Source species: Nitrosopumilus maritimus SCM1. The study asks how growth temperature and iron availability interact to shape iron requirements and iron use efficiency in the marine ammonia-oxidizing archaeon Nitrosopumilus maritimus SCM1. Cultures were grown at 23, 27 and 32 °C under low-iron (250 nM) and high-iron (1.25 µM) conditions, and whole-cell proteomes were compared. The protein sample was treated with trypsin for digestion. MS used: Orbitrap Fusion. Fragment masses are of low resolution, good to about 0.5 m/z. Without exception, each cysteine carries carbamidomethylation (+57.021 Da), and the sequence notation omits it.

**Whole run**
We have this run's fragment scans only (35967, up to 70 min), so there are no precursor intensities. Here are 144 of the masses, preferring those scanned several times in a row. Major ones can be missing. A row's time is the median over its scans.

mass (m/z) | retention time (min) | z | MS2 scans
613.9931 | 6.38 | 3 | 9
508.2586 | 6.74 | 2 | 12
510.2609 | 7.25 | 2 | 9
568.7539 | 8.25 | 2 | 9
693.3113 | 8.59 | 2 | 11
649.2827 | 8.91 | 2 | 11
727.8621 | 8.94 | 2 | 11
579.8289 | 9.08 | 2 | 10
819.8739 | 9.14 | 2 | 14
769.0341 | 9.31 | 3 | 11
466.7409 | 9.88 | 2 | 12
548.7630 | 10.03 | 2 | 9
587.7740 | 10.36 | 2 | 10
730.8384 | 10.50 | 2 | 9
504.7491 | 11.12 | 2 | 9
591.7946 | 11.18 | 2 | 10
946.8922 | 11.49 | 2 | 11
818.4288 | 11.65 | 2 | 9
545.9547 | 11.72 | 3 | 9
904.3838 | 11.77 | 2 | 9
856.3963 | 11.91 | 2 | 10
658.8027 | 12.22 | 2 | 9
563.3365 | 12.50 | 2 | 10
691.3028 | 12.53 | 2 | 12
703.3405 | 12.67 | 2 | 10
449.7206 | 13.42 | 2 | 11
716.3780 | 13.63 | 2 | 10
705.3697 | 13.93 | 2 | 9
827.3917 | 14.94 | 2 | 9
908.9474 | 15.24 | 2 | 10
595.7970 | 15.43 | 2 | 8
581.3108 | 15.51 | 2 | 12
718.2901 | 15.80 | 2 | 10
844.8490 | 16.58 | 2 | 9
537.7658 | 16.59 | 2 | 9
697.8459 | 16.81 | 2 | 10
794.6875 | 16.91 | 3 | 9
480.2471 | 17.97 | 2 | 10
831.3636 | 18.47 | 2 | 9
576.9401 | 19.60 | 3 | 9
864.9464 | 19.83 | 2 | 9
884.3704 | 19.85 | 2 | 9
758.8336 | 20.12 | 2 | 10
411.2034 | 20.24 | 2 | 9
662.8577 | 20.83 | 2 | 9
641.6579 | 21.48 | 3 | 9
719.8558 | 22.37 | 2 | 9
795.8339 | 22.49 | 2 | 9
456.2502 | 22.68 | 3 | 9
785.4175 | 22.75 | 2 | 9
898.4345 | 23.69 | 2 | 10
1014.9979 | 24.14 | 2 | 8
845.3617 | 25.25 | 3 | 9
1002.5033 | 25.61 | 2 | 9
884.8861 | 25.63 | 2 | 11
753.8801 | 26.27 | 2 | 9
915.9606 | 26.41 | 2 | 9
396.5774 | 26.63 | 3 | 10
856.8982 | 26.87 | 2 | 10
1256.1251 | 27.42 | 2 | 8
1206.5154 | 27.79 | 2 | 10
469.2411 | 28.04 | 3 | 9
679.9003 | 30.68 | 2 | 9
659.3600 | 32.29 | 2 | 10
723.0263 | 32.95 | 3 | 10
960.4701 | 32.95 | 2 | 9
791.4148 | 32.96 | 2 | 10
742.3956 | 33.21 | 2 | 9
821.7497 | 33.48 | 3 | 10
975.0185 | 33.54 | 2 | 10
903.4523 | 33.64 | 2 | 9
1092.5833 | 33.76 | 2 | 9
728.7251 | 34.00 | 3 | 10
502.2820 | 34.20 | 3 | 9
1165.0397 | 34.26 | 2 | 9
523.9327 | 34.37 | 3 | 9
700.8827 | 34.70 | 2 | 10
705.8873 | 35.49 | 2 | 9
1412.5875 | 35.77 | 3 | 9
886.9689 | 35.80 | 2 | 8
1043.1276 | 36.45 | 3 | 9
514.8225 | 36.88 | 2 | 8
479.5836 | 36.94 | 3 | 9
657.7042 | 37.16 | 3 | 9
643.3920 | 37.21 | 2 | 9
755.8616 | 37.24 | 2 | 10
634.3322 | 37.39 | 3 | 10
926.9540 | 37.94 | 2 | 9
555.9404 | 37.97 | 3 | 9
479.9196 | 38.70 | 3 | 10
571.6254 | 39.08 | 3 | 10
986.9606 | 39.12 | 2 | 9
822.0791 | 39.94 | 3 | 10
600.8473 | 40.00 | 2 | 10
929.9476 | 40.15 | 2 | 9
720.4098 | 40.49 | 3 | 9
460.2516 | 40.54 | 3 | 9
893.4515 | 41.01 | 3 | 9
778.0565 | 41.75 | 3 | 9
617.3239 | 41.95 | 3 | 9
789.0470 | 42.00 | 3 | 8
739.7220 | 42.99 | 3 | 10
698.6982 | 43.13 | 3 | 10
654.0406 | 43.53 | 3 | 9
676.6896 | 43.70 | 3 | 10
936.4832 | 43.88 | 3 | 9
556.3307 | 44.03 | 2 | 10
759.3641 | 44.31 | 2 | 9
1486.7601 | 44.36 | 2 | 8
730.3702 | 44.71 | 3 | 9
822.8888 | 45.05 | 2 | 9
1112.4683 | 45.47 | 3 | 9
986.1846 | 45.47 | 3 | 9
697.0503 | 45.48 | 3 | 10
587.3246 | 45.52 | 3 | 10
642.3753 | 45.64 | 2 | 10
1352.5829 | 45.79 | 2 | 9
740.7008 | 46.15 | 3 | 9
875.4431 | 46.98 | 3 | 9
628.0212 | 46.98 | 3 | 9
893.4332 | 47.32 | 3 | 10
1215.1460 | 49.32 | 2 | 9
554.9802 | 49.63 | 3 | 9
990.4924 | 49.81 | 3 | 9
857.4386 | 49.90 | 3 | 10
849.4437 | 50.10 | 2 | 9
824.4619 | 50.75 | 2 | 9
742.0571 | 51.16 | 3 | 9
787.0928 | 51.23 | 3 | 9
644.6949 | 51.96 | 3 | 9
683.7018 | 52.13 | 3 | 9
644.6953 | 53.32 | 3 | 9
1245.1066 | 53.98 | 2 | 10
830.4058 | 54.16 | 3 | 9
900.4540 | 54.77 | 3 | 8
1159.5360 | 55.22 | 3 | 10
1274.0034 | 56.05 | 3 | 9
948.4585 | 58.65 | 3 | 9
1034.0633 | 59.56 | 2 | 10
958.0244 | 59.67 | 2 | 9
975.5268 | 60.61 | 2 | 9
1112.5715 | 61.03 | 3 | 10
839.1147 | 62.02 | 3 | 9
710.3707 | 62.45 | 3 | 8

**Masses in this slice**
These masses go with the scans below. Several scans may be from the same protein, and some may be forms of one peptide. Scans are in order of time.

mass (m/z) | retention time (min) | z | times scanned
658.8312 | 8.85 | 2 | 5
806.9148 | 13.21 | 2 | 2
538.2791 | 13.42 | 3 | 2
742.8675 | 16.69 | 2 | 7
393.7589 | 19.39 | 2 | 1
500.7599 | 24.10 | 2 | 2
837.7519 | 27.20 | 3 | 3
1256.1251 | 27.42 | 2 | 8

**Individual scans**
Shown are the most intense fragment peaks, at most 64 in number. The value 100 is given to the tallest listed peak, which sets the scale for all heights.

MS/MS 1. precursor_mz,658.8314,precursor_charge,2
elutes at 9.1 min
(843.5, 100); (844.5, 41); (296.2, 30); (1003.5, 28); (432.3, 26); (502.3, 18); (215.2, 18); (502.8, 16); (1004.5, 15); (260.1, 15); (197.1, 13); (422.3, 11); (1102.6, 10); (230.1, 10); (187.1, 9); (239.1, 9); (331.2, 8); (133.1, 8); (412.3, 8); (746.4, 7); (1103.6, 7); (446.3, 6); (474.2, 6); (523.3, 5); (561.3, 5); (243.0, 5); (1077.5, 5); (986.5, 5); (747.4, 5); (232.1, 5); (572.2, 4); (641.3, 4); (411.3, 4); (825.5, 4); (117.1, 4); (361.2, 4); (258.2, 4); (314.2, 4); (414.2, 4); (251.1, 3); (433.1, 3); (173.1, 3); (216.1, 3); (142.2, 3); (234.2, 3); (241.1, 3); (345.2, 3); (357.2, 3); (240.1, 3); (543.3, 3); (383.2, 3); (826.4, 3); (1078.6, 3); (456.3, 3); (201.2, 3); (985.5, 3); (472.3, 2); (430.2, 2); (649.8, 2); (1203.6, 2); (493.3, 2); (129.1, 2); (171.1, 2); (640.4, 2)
Fragment assignments: 129.1 y1-18, 187.1 a2, 197.1 b2-18, 215.2 b2, 234.2 y2, 296.2 b3-18, 314.2 b3, 345.2 y6^2, 414.2 y4-18, 422.3 y8^2, 432.3 y4, 433.1 y4 iso1, 446.3 a4, 456.3 b4-18, 474.2 b4, 502.3 y9^2, 561.3 y5, 649.8 precursor-18^2, 746.4 y7, 825.5 y8-18, 843.5 y8, 844.5 y8 iso1, 985.5 y9-18, 986.5 y9-17, 1003.5 y9, 1004.5 y9 iso1, 1102.6 y10, 1103.6 y10 iso1, 1203.6 y11
Peptide call: LTVCPGQEPTSK
Assignment confidence: confident
From: Uncharacterized protein (Nmar_1127, A9A4P5)

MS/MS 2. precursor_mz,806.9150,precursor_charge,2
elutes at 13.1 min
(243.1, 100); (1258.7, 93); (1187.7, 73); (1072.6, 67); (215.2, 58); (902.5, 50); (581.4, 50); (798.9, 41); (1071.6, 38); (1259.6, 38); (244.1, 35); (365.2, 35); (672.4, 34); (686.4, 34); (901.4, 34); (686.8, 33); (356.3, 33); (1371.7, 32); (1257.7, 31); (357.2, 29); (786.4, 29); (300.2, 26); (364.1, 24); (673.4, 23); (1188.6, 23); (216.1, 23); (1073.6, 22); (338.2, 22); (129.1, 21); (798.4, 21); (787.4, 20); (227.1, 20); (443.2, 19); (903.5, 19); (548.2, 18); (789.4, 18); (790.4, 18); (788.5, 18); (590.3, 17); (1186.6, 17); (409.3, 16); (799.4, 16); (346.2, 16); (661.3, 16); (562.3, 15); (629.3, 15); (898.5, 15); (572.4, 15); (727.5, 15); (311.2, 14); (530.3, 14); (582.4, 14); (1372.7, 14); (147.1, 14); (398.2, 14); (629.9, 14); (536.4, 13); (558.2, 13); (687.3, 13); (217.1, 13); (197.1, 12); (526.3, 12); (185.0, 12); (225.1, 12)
Fragment assignments: 129.1 y1-18, 147.1 y1, 215.2 a2, 225.1 b2-18, 243.1 b2, 338.2 b3-18, 346.2 y3, 356.3 b3, 409.3 b4-18, 536.4 y10^2, 581.4 b6-18, 582.4 b6-18 iso1, 629.3 y12^2, 672.4 y6, 786.4 y7, 901.4 y8, 1071.6 y10, 1186.6 y11, 1257.7 y12
Peptide call: EIIADGIDNPNDAKK
Assignment confidence: confident
From: Uncharacterized protein (Nmar_1127, A9A4P5)

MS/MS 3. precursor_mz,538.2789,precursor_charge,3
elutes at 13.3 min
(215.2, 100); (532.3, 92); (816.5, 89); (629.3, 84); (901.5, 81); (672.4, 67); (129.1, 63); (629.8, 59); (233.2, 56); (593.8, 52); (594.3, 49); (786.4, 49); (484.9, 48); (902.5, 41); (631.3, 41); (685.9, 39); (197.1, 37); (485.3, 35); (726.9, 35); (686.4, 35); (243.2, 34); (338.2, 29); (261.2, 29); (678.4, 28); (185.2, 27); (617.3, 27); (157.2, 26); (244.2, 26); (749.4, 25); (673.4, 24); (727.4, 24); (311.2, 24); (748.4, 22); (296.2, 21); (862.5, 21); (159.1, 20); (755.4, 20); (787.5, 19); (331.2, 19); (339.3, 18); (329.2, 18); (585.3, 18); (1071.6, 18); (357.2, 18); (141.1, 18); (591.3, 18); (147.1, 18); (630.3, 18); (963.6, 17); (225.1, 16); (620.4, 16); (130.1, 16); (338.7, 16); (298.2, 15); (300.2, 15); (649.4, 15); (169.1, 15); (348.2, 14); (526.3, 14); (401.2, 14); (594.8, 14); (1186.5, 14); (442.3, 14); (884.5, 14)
Same neutral mass as scan 2, at another charge and at about the same time. Shared peaks include that scan's b2, y1, y6, y7, y8, y10, y11 and y12^2.
Fragment assignments: 129.1 y1-18, 147.1 y1, 215.2 a2, 225.1 b2-18, 243.2 b2, 329.2 y3-17, 338.2 b3-18, 532.3 precursor-18^3, 593.8 y11^2, 629.3 y12^2, 672.4 y6, 673.4 y6 iso1, 685.9 y13^2, 786.4 y7, 787.5 y7 iso1, 884.5 y8-17, 901.5 y8, 902.5 y8 iso1, 1071.6 y10, 1186.5 y11
Peptide call: EIIADGIDNPNDAKK
Assignment confidence: confident
From: Uncharacterized protein (Nmar_1127, A9A4P5)

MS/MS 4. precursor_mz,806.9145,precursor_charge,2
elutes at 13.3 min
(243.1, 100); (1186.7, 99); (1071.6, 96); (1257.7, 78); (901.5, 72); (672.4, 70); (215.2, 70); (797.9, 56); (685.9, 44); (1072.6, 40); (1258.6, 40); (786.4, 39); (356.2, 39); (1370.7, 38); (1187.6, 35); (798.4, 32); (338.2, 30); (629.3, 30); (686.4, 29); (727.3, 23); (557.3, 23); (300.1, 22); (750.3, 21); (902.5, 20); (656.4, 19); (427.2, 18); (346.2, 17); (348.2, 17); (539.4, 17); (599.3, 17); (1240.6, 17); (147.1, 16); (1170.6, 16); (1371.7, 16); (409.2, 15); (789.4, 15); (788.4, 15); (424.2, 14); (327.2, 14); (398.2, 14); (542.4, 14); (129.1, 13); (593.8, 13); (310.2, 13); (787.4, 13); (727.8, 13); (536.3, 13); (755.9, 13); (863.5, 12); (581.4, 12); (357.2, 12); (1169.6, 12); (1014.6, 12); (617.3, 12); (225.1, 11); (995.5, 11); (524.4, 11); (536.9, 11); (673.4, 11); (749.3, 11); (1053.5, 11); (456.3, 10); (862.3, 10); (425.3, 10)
Same neutral mass as scan 3, in a different charge state and at about the same time. The peaks in common include that scan's y6, y7, y8, y10, y11, y11^2, y12^2 and y13^2.
Fragment assignments: 129.1 y1-18, 147.1 y1, 215.2 a2, 225.1 b2-18, 243.1 b2, 338.2 b3-18, 346.2 y3, 356.2 b3, 357.2 b3 iso1, 409.2 b4-18, 427.2 b4, 524.4 b5-18, 536.3 y10^2, 542.4 b5, 557.3 y5-18, 581.4 b6-18, 593.8 y11^2, 599.3 b6, 629.3 y12^2, 672.4 y6, 673.4 y6 iso1, 685.9 y13^2, 786.4 y7, 787.4 y7 iso1, 797.9 precursor-18^2, 901.5 y8, 902.5 y8 iso1, 1014.6 y9, 1053.5 y10-18, 1071.6 y10, 1072.6 y10 iso1, 1169.6 y11-17, 1186.7 y11, 1187.6 y11 iso1, 1240.6 y12-17, 1257.7 y12, 1258.6 y12 iso1, 1370.7 y13, 1371.7 y13 iso1
Peptide call: EIIADGIDNPNDAKK
Assignment confidence: confident
From: Uncharacterized protein (Nmar_1127, A9A4P5)

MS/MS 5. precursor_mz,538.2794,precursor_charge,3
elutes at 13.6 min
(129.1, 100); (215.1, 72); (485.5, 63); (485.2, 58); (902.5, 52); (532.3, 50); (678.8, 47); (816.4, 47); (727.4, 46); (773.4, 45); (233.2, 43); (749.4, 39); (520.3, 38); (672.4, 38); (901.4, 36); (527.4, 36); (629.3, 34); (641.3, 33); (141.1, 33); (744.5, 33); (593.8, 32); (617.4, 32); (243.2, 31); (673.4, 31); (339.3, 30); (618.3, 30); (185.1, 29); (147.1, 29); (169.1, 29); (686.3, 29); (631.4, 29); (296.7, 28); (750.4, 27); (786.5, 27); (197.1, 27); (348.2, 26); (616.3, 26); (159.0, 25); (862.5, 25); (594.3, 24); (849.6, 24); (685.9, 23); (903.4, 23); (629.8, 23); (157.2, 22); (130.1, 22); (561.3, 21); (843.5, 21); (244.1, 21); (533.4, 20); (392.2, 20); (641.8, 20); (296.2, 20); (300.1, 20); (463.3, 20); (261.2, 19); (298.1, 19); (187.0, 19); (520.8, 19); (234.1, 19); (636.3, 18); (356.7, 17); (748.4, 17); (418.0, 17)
Same neutral mass as scan 2, at another charge and at about the same time. The peaks in common include scan 2's b2, y1, y6, y7, y8 and y12^2.
Fragment assignments: 129.1 y1-18, 147.1 y1, 215.1 a2, 243.2 b2, 356.7 b7^2, 532.3 precursor-18^3, 593.8 y11^2, 629.3 y12^2, 672.4 y6, 686.3 y13^2, 786.5 y7, 901.4 y8
Peptide call: EIIADGIDNPNDAKK
Assignment confidence: confident
From: Uncharacterized protein (Nmar_1127, A9A4P5)

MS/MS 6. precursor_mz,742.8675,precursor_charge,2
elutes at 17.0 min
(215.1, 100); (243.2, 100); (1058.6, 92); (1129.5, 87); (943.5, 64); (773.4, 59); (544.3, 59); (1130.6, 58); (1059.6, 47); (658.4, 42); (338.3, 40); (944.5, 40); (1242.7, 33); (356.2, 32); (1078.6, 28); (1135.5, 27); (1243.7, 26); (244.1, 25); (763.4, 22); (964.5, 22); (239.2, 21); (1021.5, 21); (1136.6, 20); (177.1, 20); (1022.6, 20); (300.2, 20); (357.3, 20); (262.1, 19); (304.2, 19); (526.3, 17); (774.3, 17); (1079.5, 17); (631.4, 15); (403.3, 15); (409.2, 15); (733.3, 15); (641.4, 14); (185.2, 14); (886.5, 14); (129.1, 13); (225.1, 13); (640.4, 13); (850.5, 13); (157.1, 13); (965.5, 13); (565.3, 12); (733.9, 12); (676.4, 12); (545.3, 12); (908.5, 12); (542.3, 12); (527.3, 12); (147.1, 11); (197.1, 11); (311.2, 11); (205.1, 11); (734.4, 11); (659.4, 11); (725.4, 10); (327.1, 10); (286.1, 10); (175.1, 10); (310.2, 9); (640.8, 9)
Relative to scan 4, this peptide measures about 128.09 Da lighter. The peaks in common include that scan's b2, b3, b5 and y1. Moved by the same mass: that scan's y6 to 544.3 (y5 here), y7 to 658.4 (y6 here), y8 to 773.4 (y7 here), y9 to 886.5 (y8 here), y10 to 943.5 (y9 here).
Fragment assignments: 129.1 y1-18, 147.1 y1, 215.1 a2, 225.1 b2-18, 243.2 b2, 338.3 b3-18, 356.2 b3, 409.2 b4-18, 526.3 y5-18, 542.3 b5, 544.3 y5, 545.3 y5 iso1, 565.3 y11^2, 640.4 y6-18, 658.4 y6, 659.4 y6 iso1, 733.9 precursor-18^2, 773.4 y7, 774.3 y7 iso1, 886.5 y8, 943.5 y9, 944.5 y9 iso1, 1021.5 b10-17, 1058.6 y10, 1059.6 y10 iso1, 1129.5 y11, 1130.6 y11 iso1, 1135.5 b11-17, 1136.6 b11-17 iso1, 1242.7 y12, 1243.7 y12 iso1
Peptide call: EIIADGIDNPNDAK
Assignment confidence: probable
From: Uncharacterized protein (Nmar_1127, A9A4P5)

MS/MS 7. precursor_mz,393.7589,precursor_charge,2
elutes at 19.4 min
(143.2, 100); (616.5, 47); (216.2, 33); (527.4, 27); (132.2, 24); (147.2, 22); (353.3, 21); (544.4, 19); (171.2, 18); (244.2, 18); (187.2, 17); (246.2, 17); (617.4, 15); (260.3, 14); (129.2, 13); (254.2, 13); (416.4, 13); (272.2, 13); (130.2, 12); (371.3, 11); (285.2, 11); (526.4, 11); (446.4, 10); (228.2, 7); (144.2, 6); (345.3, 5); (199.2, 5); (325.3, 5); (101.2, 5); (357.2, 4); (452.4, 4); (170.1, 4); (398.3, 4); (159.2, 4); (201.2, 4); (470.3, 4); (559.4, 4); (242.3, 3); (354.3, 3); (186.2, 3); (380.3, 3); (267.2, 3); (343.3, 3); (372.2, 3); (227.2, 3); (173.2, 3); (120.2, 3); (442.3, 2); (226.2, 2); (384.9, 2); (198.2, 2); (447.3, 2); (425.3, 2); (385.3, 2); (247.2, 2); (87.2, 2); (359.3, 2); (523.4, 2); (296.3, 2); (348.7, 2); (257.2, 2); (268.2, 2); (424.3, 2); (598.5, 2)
Fragment assignments: 129.2 y1-18, 143.2 a2, 147.2 y1, 171.2 b2, 246.2 y2, 345.3 y3, 424.3 b5-18, 442.3 b5, 446.4 y4, 447.3 y4 iso1, 523.4 b6-18, 559.4 y5, 616.5 y6, 617.4 y6 iso1
Peptide call: GLGLTVVK
Assignment confidence: confident
From: Uncharacterized protein (Nmar_1127, A9A4P5)

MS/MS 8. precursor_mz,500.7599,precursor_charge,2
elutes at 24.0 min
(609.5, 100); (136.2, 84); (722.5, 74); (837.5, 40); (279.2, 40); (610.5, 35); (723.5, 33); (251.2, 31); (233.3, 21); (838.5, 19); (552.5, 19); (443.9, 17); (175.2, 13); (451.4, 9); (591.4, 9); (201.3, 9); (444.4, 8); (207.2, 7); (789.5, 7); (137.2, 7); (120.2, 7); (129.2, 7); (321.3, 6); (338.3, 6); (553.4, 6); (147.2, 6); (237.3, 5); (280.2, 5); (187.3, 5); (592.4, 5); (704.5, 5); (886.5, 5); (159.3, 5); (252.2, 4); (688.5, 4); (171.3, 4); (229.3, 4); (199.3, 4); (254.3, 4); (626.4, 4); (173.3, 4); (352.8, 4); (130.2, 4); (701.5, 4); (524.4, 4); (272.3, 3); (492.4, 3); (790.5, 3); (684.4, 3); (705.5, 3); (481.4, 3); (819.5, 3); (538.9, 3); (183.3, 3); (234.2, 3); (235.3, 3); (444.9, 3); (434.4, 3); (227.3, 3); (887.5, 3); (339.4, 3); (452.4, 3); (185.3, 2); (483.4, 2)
Fragment assignments: 175.2 y1, 251.2 a2, 279.2 b2, 321.3 y2-17, 338.3 y2, 434.4 y3-17, 451.4 y3, 452.4 y3 iso1, 552.5 y4, 553.4 y4 iso1, 591.4 y5-18, 609.5 y5, 610.5 y5 iso1, 704.5 y6-18, 722.5 y6, 723.5 y6 iso1, 819.5 y7-18, 837.5 y7, 838.5 y7 iso1
Peptide call: YDIGTLYR
Assignment confidence: confident
From: Uncharacterized protein (Nmar_1127, A9A4P5)

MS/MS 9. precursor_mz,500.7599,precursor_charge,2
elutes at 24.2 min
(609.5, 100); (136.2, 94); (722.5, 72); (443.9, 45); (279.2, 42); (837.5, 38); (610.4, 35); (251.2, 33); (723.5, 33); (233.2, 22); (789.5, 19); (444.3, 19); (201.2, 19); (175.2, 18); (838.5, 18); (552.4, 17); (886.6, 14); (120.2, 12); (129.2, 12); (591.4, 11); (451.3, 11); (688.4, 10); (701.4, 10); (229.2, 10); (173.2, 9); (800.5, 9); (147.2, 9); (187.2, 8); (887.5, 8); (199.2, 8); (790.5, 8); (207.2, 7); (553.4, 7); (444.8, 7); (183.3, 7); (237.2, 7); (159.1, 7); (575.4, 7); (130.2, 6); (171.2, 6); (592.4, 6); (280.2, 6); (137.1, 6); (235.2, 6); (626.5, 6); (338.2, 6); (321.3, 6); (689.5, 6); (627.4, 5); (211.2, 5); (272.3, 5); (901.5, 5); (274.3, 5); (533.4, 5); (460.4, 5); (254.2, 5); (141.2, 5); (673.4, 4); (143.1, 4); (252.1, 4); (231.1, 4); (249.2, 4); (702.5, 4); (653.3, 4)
Same precursor as scan 8 and at about the same time. The peaks in common include scan 8's b2, y1, y2, y3, y4, y5, y6 and y7.
Fragment assignments: 175.2 y1, 251.2 a2, 279.2 b2, 321.3 y2-17, 338.2 y2, 451.3 y3, 552.4 y4, 553.4 y4 iso1, 591.4 y5-18, 609.5 y5, 610.4 y5 iso1, 722.5 y6, 723.5 y6 iso1, 837.5 y7, 838.5 y7 iso1
Peptide call: YDIGTLYR
Assignment confidence: confident
From: Uncharacterized protein (Nmar_1127, A9A4P5)

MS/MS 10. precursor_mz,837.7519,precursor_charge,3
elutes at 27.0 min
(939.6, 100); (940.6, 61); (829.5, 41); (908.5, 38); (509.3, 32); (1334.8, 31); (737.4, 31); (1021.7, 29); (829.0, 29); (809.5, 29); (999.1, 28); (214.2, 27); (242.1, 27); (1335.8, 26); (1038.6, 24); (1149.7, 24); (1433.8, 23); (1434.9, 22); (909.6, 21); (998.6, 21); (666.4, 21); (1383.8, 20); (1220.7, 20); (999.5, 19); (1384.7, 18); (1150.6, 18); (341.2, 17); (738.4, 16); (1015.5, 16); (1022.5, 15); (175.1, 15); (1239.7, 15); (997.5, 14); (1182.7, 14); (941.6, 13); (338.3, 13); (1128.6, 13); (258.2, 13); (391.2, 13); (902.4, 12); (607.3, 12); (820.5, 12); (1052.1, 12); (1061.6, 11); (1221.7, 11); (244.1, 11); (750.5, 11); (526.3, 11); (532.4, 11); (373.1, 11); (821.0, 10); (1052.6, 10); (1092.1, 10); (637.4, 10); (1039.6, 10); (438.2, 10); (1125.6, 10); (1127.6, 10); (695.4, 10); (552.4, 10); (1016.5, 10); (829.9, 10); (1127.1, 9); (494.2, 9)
Fragment assignments: 175.1 y1 or b2, 244.1 b3-18, 338.3 y2, 373.1 b4-18, 391.2 b4, 552.4 y4, 666.4 y5, 737.4 y6, 738.4 y6 iso1, 820.5 y7-18, 902.4 b11, 939.6 y8, 940.6 y8 iso1, 997.5 b12-18, 1015.5 b12, 1016.5 b12 iso1, 1038.6 y9, 1039.6 y9 iso1, 1125.6 y10, 1128.6 b13, 1182.7 y11, 1239.7 y12, 1383.8 y14, 1384.7 y14 iso1
Peptide call: SSSEPAGGGATILGSGGSVTTANTIYR
Assignment confidence: confident
From: Uncharacterized protein (Nmar_1127, A9A4P5)

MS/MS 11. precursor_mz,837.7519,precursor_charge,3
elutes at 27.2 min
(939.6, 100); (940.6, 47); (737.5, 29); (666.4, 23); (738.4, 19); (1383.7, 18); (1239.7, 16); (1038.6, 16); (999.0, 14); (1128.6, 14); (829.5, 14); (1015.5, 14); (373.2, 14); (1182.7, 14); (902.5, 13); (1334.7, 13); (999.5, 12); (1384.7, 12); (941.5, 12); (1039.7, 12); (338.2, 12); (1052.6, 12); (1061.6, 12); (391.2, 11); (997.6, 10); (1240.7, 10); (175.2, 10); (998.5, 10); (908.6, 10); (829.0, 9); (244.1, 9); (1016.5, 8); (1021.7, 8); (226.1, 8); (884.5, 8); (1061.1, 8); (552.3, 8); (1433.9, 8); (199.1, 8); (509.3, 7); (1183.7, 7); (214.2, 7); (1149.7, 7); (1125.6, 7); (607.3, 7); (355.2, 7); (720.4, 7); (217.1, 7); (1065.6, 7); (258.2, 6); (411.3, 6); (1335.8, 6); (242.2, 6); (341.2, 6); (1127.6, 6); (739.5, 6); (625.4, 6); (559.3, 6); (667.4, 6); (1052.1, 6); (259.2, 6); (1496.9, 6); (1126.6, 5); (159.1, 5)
The same precursor as scan 10 and at about the same time. The peaks in common include that scan's y4, y5, y6, y8, y9, y11, y12 and y14.
Fragment assignments: 175.2 y1 or b2, 226.1 y3^2, 244.1 b3-18, 338.2 y2, 373.2 b4-18, 391.2 b4, 552.3 y4, 559.3 b6, 666.4 y5, 667.4 y5 iso1, 720.4 y6-17, 737.5 y6, 884.5 b11-18, 902.5 b11, 939.6 y8, 940.6 y8 iso1, 997.6 b12-18, 1015.5 b12, 1016.5 b12 iso1, 1021.7 y9-17, 1038.6 y9, 1039.7 y9 iso1, 1052.1 y23-18^2, 1061.1 y23^2, 1128.6 b13, 1182.7 y11, 1183.7 y11 iso1, 1239.7 y12, 1240.7 y12 iso1, 1383.7 y14, 1384.7 y14 iso1, 1496.9 y15
Peptide call: SSSEPAGGGATILGSGGSVTTANTIYR
Assignment confidence: confident
From: Uncharacterized protein (Nmar_1127, A9A4P5)

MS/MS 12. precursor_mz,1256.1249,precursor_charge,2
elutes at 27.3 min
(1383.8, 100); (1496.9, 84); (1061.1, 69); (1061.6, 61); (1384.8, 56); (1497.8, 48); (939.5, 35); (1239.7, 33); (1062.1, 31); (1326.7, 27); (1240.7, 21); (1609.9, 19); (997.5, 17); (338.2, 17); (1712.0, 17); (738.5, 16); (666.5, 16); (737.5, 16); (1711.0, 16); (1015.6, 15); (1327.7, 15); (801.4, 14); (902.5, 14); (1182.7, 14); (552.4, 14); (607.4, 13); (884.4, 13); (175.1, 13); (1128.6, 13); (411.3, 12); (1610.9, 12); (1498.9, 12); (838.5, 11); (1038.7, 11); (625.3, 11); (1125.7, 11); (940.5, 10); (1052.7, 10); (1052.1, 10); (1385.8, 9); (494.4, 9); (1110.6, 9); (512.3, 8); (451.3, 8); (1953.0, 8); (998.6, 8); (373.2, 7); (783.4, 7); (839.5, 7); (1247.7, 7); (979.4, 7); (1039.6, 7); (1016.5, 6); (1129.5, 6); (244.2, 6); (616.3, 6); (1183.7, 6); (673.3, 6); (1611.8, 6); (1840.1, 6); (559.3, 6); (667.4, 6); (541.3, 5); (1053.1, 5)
Same neutral mass as scan 10, in a different charge state and at about the same time. The peaks in common include that scan's y5, y6, y8, y9, y10, y11, y12 and y14.
Fragment assignments: 175.1 b2 or y1, 244.2 b3-18, 338.2 y2, 373.2 b4-18, 451.3 y3, 541.3 b6-18, 552.4 y4, 559.3 b6, 616.3 b7, 666.5 y5, 667.4 y5 iso1, 673.3 b8, 737.5 y6, 783.4 b10-18, 801.4 b10, 838.5 y7, 839.5 y7 iso1, 884.4 b11-18, 902.5 b11, 939.5 y8, 940.5 y8 iso1, 997.5 b12-18, 1015.6 b12, 1016.5 b12 iso1, 1038.7 y9, 1039.6 y9 iso1, 1052.1 y23-18^2, 1061.1 y23^2, 1110.6 b13-18, 1125.7 y10, 1128.6 b13, 1129.5 b13 iso1, 1182.7 y11, 1183.7 y11 iso1, 1239.7 y12, 1240.7 y12 iso1, 1326.7 y13, 1327.7 y13 iso1, 1383.8 y14, 1384.8 y14 iso1, 1496.9 y15, 1497.8 y15 iso1, 1609.9 y16, 1610.9 y16 iso1, 1711.0 y17, 1712.0 y17 iso1, 1953.0 y21
Peptide call: SSSEPAGGGATILGSGGSVTTANTIYR
Assignment confidence: confident
From: Uncharacterized protein (Nmar_1127, A9A4P5)

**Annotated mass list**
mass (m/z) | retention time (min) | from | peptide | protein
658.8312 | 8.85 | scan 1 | LTVCPGQEPTSK | Uncharacterized protein (A9A4P5)
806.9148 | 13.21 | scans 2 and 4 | EIIADGIDNPNDAKK | Uncharacterized protein (A9A4P5)
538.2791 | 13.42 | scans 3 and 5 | EIIADGIDNPNDAKK | Uncharacterized protein (A9A4P5)
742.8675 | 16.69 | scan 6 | EIIADGIDNPNDAK | Uncharacterized protein (A9A4P5)
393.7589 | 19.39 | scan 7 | GLGLTVVK | Uncharacterized protein (A9A4P5)
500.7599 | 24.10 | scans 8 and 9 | YDIGTLYR | Uncharacterized protein (A9A4P5)
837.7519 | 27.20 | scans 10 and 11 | SSSEPAGGGATILGSGGSVTTANTIYR | Uncharacterized protein (A9A4P5)
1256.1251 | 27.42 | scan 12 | SSSEPAGGGATILGSGGSVTTANTIYR | Uncharacterized protein (A9A4P5)

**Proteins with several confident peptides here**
- Scans 1, 2, 3, 4, 5, 6, 7, 8, 9, 10, 11 and 12: 6 peptides of Uncharacterized protein (Nmar_1127, A9A4P5). These scans cover residues 59-66, 107-133, 137-144, 155-166 and 188-202 of its 226 residues.